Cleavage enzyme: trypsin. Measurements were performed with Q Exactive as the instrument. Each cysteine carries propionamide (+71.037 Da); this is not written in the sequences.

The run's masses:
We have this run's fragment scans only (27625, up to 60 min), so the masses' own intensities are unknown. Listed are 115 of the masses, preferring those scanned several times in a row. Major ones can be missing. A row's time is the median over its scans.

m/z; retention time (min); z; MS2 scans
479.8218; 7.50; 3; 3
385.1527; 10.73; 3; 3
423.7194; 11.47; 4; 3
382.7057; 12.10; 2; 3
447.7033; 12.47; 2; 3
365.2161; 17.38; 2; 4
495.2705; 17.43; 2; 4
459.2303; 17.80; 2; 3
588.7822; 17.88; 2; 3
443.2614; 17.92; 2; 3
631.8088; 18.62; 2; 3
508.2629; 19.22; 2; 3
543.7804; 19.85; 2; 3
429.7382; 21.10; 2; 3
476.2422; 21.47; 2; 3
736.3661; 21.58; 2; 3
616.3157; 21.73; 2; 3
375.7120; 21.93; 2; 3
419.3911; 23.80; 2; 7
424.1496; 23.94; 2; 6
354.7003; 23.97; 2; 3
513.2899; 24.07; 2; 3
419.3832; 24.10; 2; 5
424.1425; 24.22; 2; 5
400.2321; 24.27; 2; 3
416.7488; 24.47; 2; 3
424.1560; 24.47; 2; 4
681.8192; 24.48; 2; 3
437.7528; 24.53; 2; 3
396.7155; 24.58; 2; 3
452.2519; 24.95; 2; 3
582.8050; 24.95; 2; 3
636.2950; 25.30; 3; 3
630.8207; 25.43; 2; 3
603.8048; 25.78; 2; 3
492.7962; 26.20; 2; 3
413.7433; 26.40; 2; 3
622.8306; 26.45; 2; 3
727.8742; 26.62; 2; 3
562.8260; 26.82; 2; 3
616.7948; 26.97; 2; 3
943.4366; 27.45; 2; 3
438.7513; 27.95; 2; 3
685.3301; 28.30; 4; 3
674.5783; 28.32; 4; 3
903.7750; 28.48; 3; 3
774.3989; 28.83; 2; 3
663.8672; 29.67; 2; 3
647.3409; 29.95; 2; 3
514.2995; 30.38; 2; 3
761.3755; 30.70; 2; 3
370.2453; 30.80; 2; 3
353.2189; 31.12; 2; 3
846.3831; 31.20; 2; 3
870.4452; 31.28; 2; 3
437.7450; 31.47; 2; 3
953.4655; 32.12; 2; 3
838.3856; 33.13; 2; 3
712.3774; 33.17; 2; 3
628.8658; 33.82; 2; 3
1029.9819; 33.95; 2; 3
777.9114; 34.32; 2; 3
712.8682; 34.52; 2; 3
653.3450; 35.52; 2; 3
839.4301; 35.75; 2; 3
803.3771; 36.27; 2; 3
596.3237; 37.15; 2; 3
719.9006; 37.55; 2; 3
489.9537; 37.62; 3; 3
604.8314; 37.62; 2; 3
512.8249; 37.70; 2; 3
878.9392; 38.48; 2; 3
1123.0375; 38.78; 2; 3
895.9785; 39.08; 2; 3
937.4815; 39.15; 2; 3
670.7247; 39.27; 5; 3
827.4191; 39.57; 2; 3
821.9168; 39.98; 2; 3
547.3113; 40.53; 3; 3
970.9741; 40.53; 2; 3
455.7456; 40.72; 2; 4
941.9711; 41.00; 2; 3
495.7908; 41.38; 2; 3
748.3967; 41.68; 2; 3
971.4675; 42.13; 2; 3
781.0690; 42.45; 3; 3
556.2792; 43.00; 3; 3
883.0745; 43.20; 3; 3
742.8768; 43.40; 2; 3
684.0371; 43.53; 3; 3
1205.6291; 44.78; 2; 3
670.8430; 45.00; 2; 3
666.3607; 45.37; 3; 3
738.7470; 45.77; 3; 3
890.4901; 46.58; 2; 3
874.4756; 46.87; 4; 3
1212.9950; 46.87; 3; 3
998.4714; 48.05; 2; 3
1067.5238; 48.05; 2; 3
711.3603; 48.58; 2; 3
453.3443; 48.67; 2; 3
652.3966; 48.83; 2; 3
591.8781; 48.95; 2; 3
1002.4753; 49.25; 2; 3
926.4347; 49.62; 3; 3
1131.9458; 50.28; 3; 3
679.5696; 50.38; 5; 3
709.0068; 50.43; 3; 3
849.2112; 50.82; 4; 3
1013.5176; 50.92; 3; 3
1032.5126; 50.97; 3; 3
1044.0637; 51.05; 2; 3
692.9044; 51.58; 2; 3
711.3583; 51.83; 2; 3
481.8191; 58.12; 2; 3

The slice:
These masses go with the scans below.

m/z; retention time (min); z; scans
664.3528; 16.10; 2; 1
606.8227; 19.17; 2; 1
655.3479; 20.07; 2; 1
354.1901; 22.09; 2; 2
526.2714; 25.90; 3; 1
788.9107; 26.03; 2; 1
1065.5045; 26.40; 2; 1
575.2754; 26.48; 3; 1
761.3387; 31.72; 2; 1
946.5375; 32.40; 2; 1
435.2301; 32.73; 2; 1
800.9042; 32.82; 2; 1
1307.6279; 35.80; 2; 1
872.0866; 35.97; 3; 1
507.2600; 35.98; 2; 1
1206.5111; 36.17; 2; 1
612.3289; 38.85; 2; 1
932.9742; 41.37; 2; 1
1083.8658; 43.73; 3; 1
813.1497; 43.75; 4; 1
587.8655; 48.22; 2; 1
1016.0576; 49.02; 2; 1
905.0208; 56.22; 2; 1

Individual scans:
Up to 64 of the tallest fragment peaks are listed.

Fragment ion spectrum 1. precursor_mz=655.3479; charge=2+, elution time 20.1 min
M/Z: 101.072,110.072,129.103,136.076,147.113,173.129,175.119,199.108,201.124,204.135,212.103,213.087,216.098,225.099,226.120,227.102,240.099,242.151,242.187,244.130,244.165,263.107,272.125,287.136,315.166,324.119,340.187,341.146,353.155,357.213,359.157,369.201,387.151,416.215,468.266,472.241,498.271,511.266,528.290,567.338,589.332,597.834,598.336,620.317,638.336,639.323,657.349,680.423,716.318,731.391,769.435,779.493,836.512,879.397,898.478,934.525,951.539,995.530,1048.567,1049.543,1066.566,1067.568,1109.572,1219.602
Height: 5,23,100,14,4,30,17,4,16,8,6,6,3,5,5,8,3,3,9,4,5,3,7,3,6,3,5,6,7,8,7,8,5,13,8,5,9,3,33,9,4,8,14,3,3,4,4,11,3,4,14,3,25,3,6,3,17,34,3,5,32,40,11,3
Ion assignments: 175.119: y1 +R, 528.290: y5, 769.435: y7 +IQ, 898.478: y8 +E, 995.530: y9 +P, 498.271: y9++, 1109.572: y10 +N, 201.124: b2 +TV, 315.166: b3 +N, 511.266: y5-NH3, 639.323: y6-NH3, 173.129: a2, 226.120: internal PGA, 340.187: internal PEI, 341.146: internal NPE, 101.072: imm(Q)
Match: TVNPEIQPGAQR
Match probability: 99%

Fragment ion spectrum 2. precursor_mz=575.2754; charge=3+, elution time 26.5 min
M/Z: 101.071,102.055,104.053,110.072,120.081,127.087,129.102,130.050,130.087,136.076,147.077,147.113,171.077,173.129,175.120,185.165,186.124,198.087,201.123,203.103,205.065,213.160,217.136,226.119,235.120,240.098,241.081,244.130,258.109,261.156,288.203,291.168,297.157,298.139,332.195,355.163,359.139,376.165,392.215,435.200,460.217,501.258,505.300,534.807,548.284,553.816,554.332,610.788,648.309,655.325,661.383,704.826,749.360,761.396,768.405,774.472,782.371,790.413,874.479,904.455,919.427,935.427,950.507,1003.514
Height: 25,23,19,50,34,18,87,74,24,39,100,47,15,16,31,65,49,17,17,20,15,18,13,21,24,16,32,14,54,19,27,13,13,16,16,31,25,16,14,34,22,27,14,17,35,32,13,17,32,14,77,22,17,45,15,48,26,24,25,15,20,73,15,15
Ion assignments: 147.113: y1 +K, 261.156: y2 +N, 332.195: y3 +A, 782.371: y7, 919.427: y8 +H, 460.217: y8++, 610.788: y11++ +LGM, 704.826: y13++ +GM, 129.102: y1-H2O, 130.087: y1-NH3, 244.130: y2-NH3, 198.087: b2-H2O, 297.157: b3-H2O, 298.139: b3-NH3, 355.163: b4-NH3, 655.325: b7-H2O, 101.071: a1, 102.055: imm(E), 104.053: imm(M), 110.072: imm(H), 136.076: imm(Y)
Match: QSVGMLGMHGTYEANK selected as M+1
Match probability: 90%

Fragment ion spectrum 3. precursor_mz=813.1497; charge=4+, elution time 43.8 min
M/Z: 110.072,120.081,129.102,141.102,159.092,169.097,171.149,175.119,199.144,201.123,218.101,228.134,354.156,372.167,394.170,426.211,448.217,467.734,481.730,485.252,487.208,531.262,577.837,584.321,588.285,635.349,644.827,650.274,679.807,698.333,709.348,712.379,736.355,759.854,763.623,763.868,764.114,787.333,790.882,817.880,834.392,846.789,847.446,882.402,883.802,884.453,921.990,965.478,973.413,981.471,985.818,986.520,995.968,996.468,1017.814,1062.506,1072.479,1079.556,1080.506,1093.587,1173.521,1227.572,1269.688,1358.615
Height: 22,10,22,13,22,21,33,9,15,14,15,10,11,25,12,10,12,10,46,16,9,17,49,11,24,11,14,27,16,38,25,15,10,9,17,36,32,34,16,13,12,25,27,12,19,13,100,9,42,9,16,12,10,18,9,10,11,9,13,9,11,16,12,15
Ion assignments: 175.119: y1 +R, 448.217: y4 +ESG, 650.274: y6 +SD, 787.333: y7 +H, 394.170: y7++, 973.413: y8 +W, 487.208: y8++, 1072.479: y9 +V, 1173.521: y10 +T, 1358.615: y12 +GQ, 679.807: y12++, 736.355: y13++ +L, 817.880: y14++ +Y, 882.402: y15++ +E, 995.968: y17++ +NL, 1017.814: y27+++, 199.144: b2 +VV, 171.149: a2, 110.072: imm(H), 159.092: imm(W), 996.468: y17++ isotope
Match: VVPPGTGICHQVNLEYLGQTVWHSDESGR
Match probability: 90%
Looks chimeric with: FSHLVQPGLNWKPTFIDDVRPVNVESVR (4+, m/z 813.19): 372.167: b3, 485.252: b4, 584.321: b5, 712.379: b6, 1269.688: y11

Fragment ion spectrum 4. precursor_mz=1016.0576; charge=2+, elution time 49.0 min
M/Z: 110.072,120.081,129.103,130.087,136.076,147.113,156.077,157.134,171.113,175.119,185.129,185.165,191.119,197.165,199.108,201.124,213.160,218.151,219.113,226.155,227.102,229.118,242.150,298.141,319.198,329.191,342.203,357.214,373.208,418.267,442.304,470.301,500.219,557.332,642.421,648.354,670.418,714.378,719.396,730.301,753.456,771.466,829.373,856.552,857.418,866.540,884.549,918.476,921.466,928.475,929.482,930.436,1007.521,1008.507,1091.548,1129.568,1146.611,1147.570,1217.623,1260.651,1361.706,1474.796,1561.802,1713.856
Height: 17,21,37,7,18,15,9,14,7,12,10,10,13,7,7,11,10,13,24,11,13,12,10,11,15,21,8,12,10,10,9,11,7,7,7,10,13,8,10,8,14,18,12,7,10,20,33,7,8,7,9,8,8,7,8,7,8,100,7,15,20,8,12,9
Ion assignments: 147.113: y1 +K, 218.151: y2 +A, 319.198: y3 +T, 418.267: y4 +V, 648.354: y6 +TE, 719.396: y7 +A, 921.466: y9 +AM, 1147.570: y11 +PE, 1260.651: y12 +I, 1361.706: y13 +T, 1474.796: y14 +L, 1561.802: y15 +S, 357.214: b3 +KLD, 470.301: b4 +L, 557.332: b5 +S, 670.418: b6 +L, 771.466: b7 +T, 884.549: b8 +I, 129.103: y1-H2O, 130.087: y1-NH3, 201.124: y2-NH3, 1129.568: y11-H2O, 753.456: b7-H2O, 866.540: b8-H2O, 442.304: a4, 642.421: a6, 856.552: a8, 199.108: internal PE-CO, 227.102: internal PE, 229.118: internal LD, 298.141: internal PEA, 342.203: internal LDL, 500.219: internal PEAMA
Match: KLDLSLTIPEAMATEVTAK
Match probability: 99%

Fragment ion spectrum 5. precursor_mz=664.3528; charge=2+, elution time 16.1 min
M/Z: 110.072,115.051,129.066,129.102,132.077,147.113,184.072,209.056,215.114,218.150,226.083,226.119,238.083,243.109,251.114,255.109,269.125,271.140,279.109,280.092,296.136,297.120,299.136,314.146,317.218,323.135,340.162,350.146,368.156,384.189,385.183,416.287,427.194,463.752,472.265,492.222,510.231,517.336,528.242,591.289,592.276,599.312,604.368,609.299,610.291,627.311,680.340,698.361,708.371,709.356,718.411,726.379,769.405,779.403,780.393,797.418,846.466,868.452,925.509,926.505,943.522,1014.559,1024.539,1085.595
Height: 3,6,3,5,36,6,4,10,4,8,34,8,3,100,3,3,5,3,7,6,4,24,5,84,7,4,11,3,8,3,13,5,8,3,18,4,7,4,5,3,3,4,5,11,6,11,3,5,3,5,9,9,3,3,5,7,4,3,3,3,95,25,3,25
Ion assignments: 147.113: y1 +K, 218.150: y2 +A, 317.218: y3 +V, 416.287: y4 +V, 517.336: y5 +T, 604.368: y6 +S, 718.411: y7 +N, 846.466: y8 +Q, 943.522: y9 +P, 472.265: y9++, 1014.559: y10 +A, 1085.595: y11 +A, 243.109: b2 +NQ, 314.146: b3 +A, 385.183: b4 +A, 610.291: b6 +PQ, 129.102: y1-H2O, 925.509: y9-H2O, 463.752: y9-NH3++, 226.083: b2-NH3, 296.136: b3-H2O, 297.120: b3-NH3, 368.156: b4-NH3, 215.114: a2, 226.119: internal PQ, 271.140: internal QAA, 340.162: internal PQN, 427.194: internal PQNS, 528.242: internal PQNST, 627.311: internal PQNSTV, 926.505: y9-H2O isotope
Match: NQAAPQNSTVVAK
Match probability: 99%

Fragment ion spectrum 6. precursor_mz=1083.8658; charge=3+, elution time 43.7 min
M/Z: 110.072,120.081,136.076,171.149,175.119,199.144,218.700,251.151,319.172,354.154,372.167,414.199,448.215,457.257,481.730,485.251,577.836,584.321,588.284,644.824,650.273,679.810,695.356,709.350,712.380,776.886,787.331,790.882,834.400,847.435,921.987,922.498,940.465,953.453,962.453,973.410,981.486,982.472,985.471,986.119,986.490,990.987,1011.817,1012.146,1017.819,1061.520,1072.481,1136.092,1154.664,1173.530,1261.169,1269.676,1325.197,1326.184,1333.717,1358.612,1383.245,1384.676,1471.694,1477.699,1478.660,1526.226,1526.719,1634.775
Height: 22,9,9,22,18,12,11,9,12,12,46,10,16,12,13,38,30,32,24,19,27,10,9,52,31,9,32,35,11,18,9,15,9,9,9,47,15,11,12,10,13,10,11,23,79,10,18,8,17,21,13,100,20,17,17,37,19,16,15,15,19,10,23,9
The same neutral mass as scan 3, in a different charge state and at about the same time. Shared peaks include scan 3's y6, y7, y8, y9, y10, y12, y12++ and y27+++.
Ion assignments: 175.119: y1 +R, 319.172: y3 +SG, 448.215: y4 +E, 650.273: y6 +SD, 787.331: y7 +H, 973.410: y8 +W, 1072.481: y9 +V, 1173.530: y10 +T, 1358.612: y12 +GQ, 679.810: y12++, 1471.694: y13 +L, 1477.699: y26++, 985.471: y26+++, 1526.226: y27++ +P, 1017.819: y27+++, 199.144: b2 +VV, 171.149: a2, 110.072: imm(H), 136.076: imm(Y), 1526.719: y27++ isotope
Match: VVPPGTGICHQVNLEYLGQTVWHSDESGR
Match probability: 90%

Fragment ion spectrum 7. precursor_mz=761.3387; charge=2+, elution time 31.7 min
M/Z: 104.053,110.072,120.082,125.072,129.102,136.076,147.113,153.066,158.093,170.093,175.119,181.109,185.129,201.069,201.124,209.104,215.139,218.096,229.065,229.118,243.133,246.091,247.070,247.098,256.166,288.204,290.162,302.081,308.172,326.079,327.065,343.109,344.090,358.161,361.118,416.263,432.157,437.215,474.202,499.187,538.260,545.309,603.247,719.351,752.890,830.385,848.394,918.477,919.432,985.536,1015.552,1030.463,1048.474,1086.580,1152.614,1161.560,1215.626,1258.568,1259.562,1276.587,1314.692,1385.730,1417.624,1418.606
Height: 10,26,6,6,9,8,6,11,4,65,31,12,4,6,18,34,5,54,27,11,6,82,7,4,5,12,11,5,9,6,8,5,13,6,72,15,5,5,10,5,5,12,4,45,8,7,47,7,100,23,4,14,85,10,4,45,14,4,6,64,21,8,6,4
Ion assignments: 175.119: y1 +R, 288.204: y2 +L, 416.263: y3 +Q, 545.309: y4 +E, 719.351: y5 +C, 848.394: y6 +E, 919.432: y7 +A, 1048.474: y8 +E, 1161.560: y9 +L, 1276.587: y10 +D, 246.091: b2 +NM, 361.118: b3 +D, 474.202: b4 +L, 603.247: b5 +E, 158.093: y1-NH3, 830.385: y6-H2O, 1030.463: y8-H2O, 1258.568: y10-H2O, 1259.562: y10-NH3, 229.065: b2-NH3, 343.109: b3-H2O, 344.090: b3-NH3, 218.096: a2, 201.124: internal DL-CO, 215.139: internal LE-CO, 229.118: internal DL, 243.133: internal LE, 358.161: internal DLE, 432.157: internal CEQ, 104.053: imm(M)
Match: NMDLEAECEQLR
Match probability: 99%

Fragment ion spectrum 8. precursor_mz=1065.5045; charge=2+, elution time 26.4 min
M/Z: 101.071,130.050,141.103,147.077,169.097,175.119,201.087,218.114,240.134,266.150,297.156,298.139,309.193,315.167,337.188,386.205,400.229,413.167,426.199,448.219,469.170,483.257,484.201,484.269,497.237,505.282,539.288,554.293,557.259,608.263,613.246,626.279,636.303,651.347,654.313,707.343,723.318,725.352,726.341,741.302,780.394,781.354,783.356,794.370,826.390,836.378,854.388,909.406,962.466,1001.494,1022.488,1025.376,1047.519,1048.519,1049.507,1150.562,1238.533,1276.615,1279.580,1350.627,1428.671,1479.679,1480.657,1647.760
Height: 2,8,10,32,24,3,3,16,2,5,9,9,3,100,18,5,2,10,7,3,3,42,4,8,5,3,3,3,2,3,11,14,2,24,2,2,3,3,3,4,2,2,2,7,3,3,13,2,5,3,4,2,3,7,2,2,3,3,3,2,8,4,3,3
Ion assignments: no assignments
Match: unidentified

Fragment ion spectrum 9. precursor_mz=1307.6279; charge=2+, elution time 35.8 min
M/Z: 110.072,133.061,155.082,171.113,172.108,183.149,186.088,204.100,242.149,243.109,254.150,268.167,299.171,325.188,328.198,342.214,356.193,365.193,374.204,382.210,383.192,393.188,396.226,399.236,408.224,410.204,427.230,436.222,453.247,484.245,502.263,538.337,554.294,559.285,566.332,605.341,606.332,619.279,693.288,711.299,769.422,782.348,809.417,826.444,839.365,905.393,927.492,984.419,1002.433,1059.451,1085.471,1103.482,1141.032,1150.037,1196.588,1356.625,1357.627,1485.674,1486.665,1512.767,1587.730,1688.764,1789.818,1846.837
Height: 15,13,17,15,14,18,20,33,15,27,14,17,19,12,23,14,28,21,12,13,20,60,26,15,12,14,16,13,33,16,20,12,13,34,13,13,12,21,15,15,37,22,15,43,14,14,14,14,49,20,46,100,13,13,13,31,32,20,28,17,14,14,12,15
Ion assignments: 133.061: y1 +N, 204.100: y2 +A, 374.204: y4 +GI, 502.263: y5 +Q, 559.285: y6 +G, 769.422: y8 +PL, 826.444: y9 +G, 927.492: y10 +T, 393.188: b4, 619.279: b6 +PE, 782.348: b7 +Y, 839.365: b8 +G, 1002.433: b9 +Y, 1103.482: b10 +T, 1356.625: b13 +PGV, 1485.674: b14 +E, 186.088: y2-H2O, 299.171: y3-H2O, 356.193: y4-H2O, 809.417: y9-NH3, 984.419: b9-H2O, 1085.471: b10-H2O, 1141.032: b23-NH3++, 171.113: a2, 365.193: a4, 155.082: internal PG, 242.149: internal GIA, 243.109: internal GQG, 254.150: internal PGV, 268.167: internal GPL, 325.188: internal GPLG, 383.192: internal PGVE, 396.226: internal PLGQ, 453.247: internal PLGQG, 484.245: internal PGVET, 566.332: internal PLGQGI, 711.299: internal PEYGYT, 110.072: imm(H), 1357.627: b13 isotope, 1486.665: b14 isotope
Match: TPGHPEYGYTPGVETTTGPLGQGIAN
Match probability: 99%

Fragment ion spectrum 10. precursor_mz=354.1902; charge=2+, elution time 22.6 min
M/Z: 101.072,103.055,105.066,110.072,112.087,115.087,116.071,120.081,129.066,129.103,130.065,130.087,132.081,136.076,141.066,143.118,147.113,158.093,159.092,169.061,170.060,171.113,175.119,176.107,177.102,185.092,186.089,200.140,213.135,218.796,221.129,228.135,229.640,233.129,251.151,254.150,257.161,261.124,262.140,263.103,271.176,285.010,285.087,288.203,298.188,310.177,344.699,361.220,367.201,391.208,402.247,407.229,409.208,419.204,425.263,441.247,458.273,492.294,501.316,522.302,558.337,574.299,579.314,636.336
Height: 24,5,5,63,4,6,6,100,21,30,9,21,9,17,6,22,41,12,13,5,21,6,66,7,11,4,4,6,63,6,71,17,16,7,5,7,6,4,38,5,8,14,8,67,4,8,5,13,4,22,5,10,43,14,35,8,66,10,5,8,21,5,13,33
Ion assignments: 147.113: y1 +K, 262.140: y2 +D, 409.208: y3 +F, 579.314: y5 +GI, 636.336: y6 +G, 129.066: b2 +AG, 186.089: b3 +G, 129.103: y1-H2O, 130.087: y1-NH3, 101.072: a2, 158.093: a3, 228.135: internal GGI, 120.081: imm(F)
Match: AGGIFDK
Match probability: 99%

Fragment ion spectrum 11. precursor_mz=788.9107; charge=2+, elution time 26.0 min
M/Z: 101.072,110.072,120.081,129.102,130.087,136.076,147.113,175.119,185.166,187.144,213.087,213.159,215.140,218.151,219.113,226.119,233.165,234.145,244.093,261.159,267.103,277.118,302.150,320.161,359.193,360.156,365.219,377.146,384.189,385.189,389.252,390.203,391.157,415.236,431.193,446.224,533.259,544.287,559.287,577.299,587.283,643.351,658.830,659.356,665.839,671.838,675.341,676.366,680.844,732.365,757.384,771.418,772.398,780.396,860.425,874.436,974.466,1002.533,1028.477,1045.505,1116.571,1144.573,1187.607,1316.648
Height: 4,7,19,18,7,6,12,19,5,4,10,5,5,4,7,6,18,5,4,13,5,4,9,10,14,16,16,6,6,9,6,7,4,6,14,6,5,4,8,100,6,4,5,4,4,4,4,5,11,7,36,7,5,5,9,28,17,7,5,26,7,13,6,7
Ion assignments: 147.113: y1 +K, 359.193: y3 +PD, 446.224: y4 +S, 533.259: y5 +S, 874.436: y8 +PML, 1002.533: y9 +K, 1116.571: y10 +N, 1187.607: y11 +A, 1316.648: y12 +E, 658.830: y12++, 732.365: y13++ +F, 261.159: b2 +IF, 390.203: b3 +E, 129.102: y1-H2O, 130.087: y1-NH3, 233.165: a2, 780.396: precursor-NH3++, 120.081: imm(F)
Match: IFEANKPMLSSPDK
Match probability: 99%

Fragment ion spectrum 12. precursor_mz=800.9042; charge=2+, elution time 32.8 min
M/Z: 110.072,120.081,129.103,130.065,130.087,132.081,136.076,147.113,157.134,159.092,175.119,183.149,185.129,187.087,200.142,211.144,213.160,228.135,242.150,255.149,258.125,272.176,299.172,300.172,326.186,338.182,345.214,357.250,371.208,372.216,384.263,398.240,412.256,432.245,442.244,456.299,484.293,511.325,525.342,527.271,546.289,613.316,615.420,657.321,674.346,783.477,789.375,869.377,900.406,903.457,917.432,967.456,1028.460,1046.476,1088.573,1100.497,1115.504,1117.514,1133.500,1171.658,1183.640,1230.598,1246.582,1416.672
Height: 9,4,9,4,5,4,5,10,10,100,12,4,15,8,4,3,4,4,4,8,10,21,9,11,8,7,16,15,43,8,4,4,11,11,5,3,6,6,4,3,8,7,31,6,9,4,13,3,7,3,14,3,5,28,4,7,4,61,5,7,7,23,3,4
Ion assignments: 147.113: y1 +K, 345.214: y3 +PT, 432.245: y4 +S, 546.289: y5 +N, 674.346: y6 +Q, 789.375: y7 +D, 917.432: y8 +Q, 1046.476: y9 +E, 1117.514: y10 +A, 1230.598: y11 +L, 1416.672: y12 +W, 185.129: b2 +LA, 371.208: b3 +W, 484.293: b4 +L, 129.103: y1-H2O, 130.087: y1-NH3, 657.321: y6-NH3, 900.406: y8-NH3, 1028.460: y9-H2O, 1100.497: y10-NH3, 157.134: a2, 456.299: a4, 258.125: internal AW, 272.176: internal WL-CO, 300.172: internal WL, 442.244: internal AWLA, 159.092: imm(W)
Match: LAWLAEQDQNSPTK
Match probability: 99%

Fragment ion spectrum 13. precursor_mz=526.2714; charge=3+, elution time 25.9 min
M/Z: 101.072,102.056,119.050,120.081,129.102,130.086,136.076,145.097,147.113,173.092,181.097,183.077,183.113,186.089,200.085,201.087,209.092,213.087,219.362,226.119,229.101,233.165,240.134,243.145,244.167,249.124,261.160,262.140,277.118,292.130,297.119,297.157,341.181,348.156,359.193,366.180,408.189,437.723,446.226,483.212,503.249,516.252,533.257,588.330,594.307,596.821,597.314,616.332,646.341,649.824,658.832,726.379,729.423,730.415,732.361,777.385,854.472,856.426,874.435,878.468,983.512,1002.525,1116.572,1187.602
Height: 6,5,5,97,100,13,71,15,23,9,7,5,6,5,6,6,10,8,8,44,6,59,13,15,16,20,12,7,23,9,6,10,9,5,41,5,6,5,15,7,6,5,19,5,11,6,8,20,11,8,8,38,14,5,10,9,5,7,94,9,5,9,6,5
The same neutral mass as scan 11, at another charge and at about the same time. Recurring here: scan 11's y4, y5, y8, y9, y10, y11, y12++ and y13++.
Ion assignments: 147.113: y1 +K, 262.140: y2 +D, 359.193: y3 +P, 446.226: y4 +S, 533.257: y5 +S, 646.341: y6 +L, 777.385: y7 +M, 874.435: y8 +P, 437.723: y8++, 1002.525: y9 +K, 1116.572: y10 +N, 1187.602: y11 +A, 594.307: y11++, 658.832: y12++ +E, 732.361: y13++ +F, 261.160: b2 +IF, 129.102: y1-H2O, 130.086: y1-NH3, 341.181: y3-H2O, 856.426: y8-H2O, 649.824: b12-NH3++, 233.165: a2, 173.092: internal EA-CO, 183.077: internal EA-H2O, 186.089: internal AN, 201.087: internal EA, 213.087: internal PD, 229.101: internal PM, 243.145: internal NK, 249.124: internal FE-CO, 277.118: internal FE, 348.156: internal FEA, 516.252: internal PMLSS, 102.056: imm(E), 120.081: imm(F)
Match: IFEANKPMLSSPDK
Match probability: 90%
Looks chimeric with: KTESGLLYQVEKPGAGEAPK (4+, m/z 526.28): 244.167: y2, 503.249: b5, 616.332: b6, 726.379: y8, 854.472: y9, 983.512: y10

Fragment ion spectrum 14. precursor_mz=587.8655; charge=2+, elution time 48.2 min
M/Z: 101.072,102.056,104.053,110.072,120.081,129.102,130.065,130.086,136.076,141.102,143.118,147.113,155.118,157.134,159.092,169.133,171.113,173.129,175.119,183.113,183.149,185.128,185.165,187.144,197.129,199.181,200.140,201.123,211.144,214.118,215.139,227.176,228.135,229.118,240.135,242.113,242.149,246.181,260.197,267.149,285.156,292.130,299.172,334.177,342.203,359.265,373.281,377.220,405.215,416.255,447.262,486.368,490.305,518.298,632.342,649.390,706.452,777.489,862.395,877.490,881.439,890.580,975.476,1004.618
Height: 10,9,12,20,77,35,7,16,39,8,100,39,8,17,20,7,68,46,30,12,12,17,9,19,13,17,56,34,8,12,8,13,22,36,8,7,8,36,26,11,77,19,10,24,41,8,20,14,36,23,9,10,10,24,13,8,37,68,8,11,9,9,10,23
Ion assignments: 147.113: y1 +K, 260.197: y2 +L, 373.281: y3 +I, 486.368: y4 +L, 706.452: y6 +GY, 777.489: y7 +A, 890.580: y8 +I, 1004.618: y9 +N, 171.113: b2 +AV, 285.156: b3 +N, 129.102: y1-H2O, 130.086: y1-NH3, 267.149: b3-H2O, 143.118: a2, 242.149: internal IAG, 292.130: internal AGY, 299.172: internal NIA, 334.177: internal GYL, 405.215: internal IAGY, 447.262: internal GYLI, 136.076: imm(Y)
Match: AVNIAGYLILK
Match probability: 99%

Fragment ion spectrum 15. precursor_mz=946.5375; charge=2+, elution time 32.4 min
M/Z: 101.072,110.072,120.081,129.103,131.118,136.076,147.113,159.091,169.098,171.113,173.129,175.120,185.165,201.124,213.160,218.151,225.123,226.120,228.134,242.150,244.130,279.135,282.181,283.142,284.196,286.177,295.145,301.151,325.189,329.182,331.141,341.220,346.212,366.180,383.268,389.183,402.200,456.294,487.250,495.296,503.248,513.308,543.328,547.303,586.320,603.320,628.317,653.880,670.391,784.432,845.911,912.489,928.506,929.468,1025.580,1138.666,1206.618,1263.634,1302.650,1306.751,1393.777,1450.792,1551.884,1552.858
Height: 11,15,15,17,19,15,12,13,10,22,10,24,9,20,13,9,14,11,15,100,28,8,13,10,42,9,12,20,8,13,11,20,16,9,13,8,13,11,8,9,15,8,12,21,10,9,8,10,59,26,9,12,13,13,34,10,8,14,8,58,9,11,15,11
Ion assignments: 147.113: y1 +K, 218.151: y2 +A, 346.212: y3 +Q, 670.391: y6 +PQV, 784.432: y7 +N, 912.489: y8 +Q, 1025.580: y9 +L, 1138.666: y10 +I, 1306.751: y12 +PA, 653.880: y12++, 1393.777: y13 +S, 1450.792: y14 +G, 242.150: b2 +IQ, 341.220: b3 +V, 586.320: b6 +TGS, 129.103: y1-H2O, 201.124: y2-NH3, 329.182: y3-NH3, 225.123: b2-NH3, 169.098: internal PA, 226.120: internal PQ, 228.134: internal QV, 282.181: internal PAI, 325.189: internal PQV, 101.072: imm(Q)
Match: IQVTGSPAILQNPQVQAK
Match probability: 99%

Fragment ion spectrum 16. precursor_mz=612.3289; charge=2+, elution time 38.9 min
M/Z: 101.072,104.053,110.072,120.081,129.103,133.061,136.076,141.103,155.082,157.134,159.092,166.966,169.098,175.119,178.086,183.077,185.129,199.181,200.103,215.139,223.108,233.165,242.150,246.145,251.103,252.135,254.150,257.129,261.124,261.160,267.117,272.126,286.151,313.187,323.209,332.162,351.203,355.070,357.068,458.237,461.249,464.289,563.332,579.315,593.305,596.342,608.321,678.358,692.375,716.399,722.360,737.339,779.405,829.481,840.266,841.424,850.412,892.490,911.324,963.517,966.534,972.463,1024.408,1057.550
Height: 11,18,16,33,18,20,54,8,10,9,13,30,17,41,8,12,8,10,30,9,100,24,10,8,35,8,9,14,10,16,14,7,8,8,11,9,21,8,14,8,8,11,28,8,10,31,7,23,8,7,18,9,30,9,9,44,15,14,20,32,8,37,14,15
Ion assignments: 175.119: y1 +R, 593.305: y5, 692.375: y6 +V, 779.405: y7 +S, 892.490: y8 +I, 261.124: b2 +YP, 332.162: b3 +A, 242.150: internal VAA, 272.126: internal AAE, 120.081: imm(F), 136.076: imm(Y)
Match: YPAISVAAEFR
Match probability: 90%
Looks chimeric with: SYMYDFIQR (2+, m/z 611.78): 251.103: b2, 563.332: y4, 678.358: y5, 841.424: y6, 972.463: y7

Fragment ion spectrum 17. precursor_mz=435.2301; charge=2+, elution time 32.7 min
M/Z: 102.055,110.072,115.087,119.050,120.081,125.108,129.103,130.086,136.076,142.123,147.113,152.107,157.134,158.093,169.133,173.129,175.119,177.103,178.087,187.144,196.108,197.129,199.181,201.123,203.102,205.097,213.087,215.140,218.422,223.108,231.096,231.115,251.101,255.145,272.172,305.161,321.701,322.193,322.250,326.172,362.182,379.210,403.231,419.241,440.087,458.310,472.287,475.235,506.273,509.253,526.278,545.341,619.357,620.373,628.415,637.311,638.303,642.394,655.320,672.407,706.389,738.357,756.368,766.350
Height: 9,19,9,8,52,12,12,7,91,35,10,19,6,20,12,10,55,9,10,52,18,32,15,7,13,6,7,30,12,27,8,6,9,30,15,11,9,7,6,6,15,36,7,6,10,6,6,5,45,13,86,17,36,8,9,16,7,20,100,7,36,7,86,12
Ion assignments: 175.119: y1 +R, 379.210: y3 +GF, 526.278: y4 +F, 655.320: y5 +E, 756.368: y6 +T, 215.140: b2 +LT, 158.093: y1-NH3, 305.161: y2-NH3, 362.182: y3-NH3, 509.253: y4-NH3, 637.311: y5-H2O, 738.357: y6-H2O, 197.129: b2-H2O, 326.172: b3-H2O, 187.144: a2, 177.103: internal FG-CO, 203.102: internal TE-CO, 205.097: internal FG, 213.087: internal TE-H2O, 231.096: internal TE, 102.055: imm(E), 120.081: imm(F)
Match: LTEFGFR
Match probability: 99%

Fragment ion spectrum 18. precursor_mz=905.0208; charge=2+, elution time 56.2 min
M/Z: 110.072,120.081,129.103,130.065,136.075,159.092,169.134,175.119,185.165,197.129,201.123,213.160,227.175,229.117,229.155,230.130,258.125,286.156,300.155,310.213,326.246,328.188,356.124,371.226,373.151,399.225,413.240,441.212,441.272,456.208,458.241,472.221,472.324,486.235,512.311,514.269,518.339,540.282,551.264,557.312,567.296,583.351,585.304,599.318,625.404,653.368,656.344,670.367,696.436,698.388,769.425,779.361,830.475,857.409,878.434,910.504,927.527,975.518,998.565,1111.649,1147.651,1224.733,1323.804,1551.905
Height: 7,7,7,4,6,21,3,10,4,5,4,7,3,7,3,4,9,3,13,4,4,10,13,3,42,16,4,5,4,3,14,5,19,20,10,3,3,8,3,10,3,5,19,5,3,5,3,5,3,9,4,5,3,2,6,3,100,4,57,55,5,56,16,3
Ion assignments: 175.119: y1 +R, 472.324: y4 +LLA, 830.475: y8, 927.527: y9 +P, 998.565: y10 +A, 1111.649: y11 +L, 1224.733: y12 +I, 1323.804: y13 +V, 1551.905: y15 +DL, 258.125: b2 +WA, 373.151: b3 +D, 486.235: b4 +L, 585.304: b5 +V, 698.388: b6 +I, 910.504: y9-NH3, 567.296: b5-H2O, 230.130: a2, 458.241: a4, 557.312: a5, 185.165: internal LV-CO, 201.123: internal DL-CO, 213.160: internal LV, 227.175: internal IL, 229.117: internal DL, 300.155: internal ADL, 326.246: internal LVI, 328.188: internal DLV, 399.225: internal ADLV, 413.240: internal ADLL, 441.272: internal DLVI, 456.208: internal PATAD, 159.092: imm(W)
Match: WADLVILAPATADLLAR
Match probability: 99%

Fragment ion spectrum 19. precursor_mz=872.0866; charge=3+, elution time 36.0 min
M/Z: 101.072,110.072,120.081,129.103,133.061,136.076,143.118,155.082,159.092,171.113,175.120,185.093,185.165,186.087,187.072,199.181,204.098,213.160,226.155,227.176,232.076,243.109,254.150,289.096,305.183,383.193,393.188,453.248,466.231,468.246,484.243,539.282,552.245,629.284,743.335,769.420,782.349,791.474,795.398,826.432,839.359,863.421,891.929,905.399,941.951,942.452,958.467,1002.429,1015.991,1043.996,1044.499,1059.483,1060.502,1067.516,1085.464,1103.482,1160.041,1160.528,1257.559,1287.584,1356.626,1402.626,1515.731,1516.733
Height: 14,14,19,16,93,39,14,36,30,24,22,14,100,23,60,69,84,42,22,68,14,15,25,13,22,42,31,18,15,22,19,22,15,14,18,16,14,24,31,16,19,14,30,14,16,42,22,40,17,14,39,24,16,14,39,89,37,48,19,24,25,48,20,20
Same neutral mass as scan 9, in a different charge state and at about the same time. Recurring here: scan 9's b8, b9, b10, b13, y1, y2, y8 and y9.
Ion assignments: 133.061: y1 +N, 204.098: y2 +A, 769.420: y8, 826.432: y9 +G, 393.188: b4, 782.349: b7 +PEY, 839.359: b8 +G, 1002.429: b9 +Y, 1103.482: b10 +T, 552.245: b10++, 1257.559: b12 +PG, 629.284: b12++, 1356.626: b13 +V, 743.335: b14++ +E, 186.087: y2-H2O, 187.072: y2-NH3, 1085.464: b10-H2O, 171.113: a2, 243.109: internal GQG, 254.150: internal PGV, 383.193: internal PGVE, 453.248: internal PLGQG, 484.243: internal PGVET, 101.072: imm(Q), 110.072: imm(H), 136.076: imm(Y)
Match: TPGHPEYGYTPGVETTTGPLGQGIAN
Match probability: 90%

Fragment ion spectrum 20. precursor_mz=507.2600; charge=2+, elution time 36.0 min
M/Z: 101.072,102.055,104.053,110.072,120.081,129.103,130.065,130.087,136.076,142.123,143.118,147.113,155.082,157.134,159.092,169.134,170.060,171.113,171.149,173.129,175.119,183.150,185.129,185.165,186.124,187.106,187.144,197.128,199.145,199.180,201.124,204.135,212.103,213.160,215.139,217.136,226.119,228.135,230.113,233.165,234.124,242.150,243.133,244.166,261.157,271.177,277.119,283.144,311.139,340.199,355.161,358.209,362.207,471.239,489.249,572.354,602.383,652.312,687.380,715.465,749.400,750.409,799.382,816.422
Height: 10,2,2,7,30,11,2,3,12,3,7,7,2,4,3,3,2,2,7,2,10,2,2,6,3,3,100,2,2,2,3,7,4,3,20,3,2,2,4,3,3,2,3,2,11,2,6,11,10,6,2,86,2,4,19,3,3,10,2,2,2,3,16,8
Ion assignments: 147.113: y1 +K, 204.135: y2 +G, 261.157: y3 +G, 358.209: y4 +P, 489.249: y5 +M, 652.312: y6 +Y, 799.382: y7 +F, 215.139: b2 +TL, 362.207: b3 +F, 129.103: y1-H2O, 130.087: y1-NH3, 186.124: y2-H2O, 187.106: y2-NH3, 340.199: y4-H2O, 197.128: b2-H2O, 187.144: a2, 155.082: internal PG, 212.103: internal PGG, 283.144: internal FY-CO, 311.139: internal FY, 104.053: imm(M), 120.081: imm(F), 136.076: imm(Y)
Match: TLFYMPGGK
Match probability: 99%

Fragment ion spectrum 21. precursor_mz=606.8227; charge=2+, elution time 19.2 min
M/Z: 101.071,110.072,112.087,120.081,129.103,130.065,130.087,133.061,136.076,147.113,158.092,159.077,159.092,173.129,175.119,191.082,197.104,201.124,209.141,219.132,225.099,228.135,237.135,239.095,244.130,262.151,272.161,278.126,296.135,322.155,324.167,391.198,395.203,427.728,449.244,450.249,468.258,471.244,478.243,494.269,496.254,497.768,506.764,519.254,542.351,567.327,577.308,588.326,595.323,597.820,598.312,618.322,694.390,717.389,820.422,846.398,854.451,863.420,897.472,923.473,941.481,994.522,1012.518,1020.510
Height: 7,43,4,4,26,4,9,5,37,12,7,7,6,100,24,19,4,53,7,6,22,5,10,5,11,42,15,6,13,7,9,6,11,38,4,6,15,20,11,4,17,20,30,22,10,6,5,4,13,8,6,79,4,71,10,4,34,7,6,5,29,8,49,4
Ion assignments: 175.119: y1 +R, 262.151: y2 +S, 391.198: y3 +E, 519.254: y4 +Q, 618.322: y5 +V, 717.389: y6 +V, 854.451: y7 +H, 427.728: y7++, 941.481: y8 +S, 471.244: y8++, 1012.518: y9 +A, 506.764: y9++, 201.124: b2 +SI, 272.161: b3 +A, 496.254: b5 +SH, 595.323: b6 +V, 694.390: b7 +V, 158.092: y1-NH3, 923.473: y8-H2O, 478.243: b5-H2O, 577.308: b6-H2O, 1020.510: b10-H2O, 173.129: a2, 468.258: a5, 567.327: a6, 597.820: precursor-H2O++, 598.312: precursor-NH3++, 159.077: internal AS, 197.104: internal SH-CO, 209.141: internal HV-CO, 225.099: internal SH, 228.135: internal VQ, 237.135: internal HV, 278.126: internal ASH-H2O, 296.135: internal ASH, 324.167: internal SHV, 395.203: internal ASHV, 101.071: imm(Q), 110.072: imm(H), 112.087: imm(R-NH3)
Match: SIASHVVQESR
Match probability: 99%

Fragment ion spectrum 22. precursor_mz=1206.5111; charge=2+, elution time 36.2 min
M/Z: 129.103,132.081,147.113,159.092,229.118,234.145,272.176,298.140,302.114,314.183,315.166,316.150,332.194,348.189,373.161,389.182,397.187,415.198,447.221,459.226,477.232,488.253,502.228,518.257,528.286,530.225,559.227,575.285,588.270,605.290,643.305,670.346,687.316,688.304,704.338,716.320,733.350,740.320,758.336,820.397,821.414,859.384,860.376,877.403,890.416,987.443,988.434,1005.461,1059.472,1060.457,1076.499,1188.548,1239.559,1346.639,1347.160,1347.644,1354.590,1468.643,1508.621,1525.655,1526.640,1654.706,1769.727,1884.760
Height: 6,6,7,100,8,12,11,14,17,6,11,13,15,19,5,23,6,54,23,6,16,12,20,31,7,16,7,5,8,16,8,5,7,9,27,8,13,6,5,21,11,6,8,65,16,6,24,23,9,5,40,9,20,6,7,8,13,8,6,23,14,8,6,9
Ion assignments: 147.113: y1 +K, 234.145: y2 +S, 348.189: y3 +N, 477.232: y4 +E, 605.290: y5 +Q, 733.350: y6 +Q, 877.403: y8 +GS, 1005.461: y9 +Q, 1076.499: y10 +A, 1239.559: y11 +Y, 1354.590: y12 +D, 1468.643: y13 +N, 1525.655: y14 +G, 1654.706: y15 +E, 1769.727: y16 +D, 1884.760: y17 +D, 229.118: b2 +ID, 415.198: b3 +W, 528.286: b4 +L, 643.305: b5 +D, 758.336: b6 +D, 129.103: y1-H2O, 716.320: y6-NH3, 860.376: y8-NH3, 987.443: y9-H2O, 988.434: y9-NH3, 1059.472: y10-NH3, 1508.621: y14-NH3, 397.187: b3-H2O, 740.320: b6-H2O, 302.114: internal DW, 530.225: internal DWLD, 159.092: imm(W)
Match: IDWLDDEGNDYAQGSQQENSK
Match probability: 90%

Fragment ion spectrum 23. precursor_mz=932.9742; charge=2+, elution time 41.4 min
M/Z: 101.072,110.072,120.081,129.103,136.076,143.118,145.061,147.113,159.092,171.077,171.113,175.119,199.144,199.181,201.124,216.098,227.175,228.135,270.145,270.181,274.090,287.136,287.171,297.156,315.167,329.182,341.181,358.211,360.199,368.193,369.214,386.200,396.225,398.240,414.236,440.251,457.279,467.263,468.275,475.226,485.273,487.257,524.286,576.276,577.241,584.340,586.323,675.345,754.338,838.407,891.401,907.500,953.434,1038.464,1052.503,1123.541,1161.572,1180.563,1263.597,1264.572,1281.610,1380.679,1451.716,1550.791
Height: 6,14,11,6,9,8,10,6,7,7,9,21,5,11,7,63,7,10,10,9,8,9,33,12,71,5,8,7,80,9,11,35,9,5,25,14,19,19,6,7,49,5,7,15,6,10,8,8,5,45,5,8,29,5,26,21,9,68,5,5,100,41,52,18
Ion assignments: 175.119: y1 +R, 360.199: y3 +GQ, 475.226: y4 +D, 576.276: y5 +T, 675.345: y6 +V, 838.407: y7 +Y, 953.434: y8 +D, 1052.503: y9 +V, 1123.541: y10 +A, 1180.563: y11 +G, 1281.610: y12 +T, 1380.679: y13 +V, 1451.716: y14 +A, 1550.791: y15 +V, 145.061: b2 +SG, 216.098: b3 +A, 315.167: b4 +V, 414.236: b5 +V, 485.273: b6 +A, 584.340: b7 +V, 1263.597: y12-H2O, 1264.572: y12-NH3, 297.156: b4-H2O, 396.225: b5-H2O, 467.263: b6-H2O, 287.171: a4, 457.279: a6, 143.118: internal AV-CO, 171.113: internal AV, 199.144: internal VV, 201.124: internal VT, 228.135: internal GAV, 270.181: internal AVV, 329.182: internal AVTG, 101.072: imm(Q), 136.076: imm(Y)
Match: SGAVVAVTGAVDYVTDGQR
Match probability: 99%

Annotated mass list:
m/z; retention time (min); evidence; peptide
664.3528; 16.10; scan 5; NQAAPQNSTVVAK
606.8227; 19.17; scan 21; SIASHVVQESR
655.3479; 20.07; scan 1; TVNPEIQPGAQR
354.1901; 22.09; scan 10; AGGIFDK
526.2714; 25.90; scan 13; IFEANKPMLSSPDK
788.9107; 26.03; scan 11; IFEANKPMLSSPDK
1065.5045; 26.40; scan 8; no label
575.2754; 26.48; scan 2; QSVGMLGMHGTYEANK selected as M+1
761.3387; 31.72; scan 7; NMDLEAECEQLR
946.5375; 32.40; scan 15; IQVTGSPAILQNPQVQAK
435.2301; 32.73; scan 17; LTEFGFR
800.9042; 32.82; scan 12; LAWLAEQDQNSPTK
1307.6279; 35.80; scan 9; TPGHPEYGYTPGVETTTGPLGQGIAN
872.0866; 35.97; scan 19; TPGHPEYGYTPGVETTTGPLGQGIAN
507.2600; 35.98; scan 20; TLFYMPGGK
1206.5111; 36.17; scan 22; IDWLDDEGNDYAQGSQQENSK
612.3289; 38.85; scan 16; YPAISVAAEFR
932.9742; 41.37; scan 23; SGAVVAVTGAVDYVTDGQR
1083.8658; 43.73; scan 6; VVPPGTGICHQVNLEYLGQTVWHSDESGR
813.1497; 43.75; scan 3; VVPPGTGICHQVNLEYLGQTVWHSDESGR
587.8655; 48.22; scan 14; AVNIAGYLILK
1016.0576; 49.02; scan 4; KLDLSLTIPEAMATEVTAK
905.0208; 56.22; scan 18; WADLVILAPATADLLAR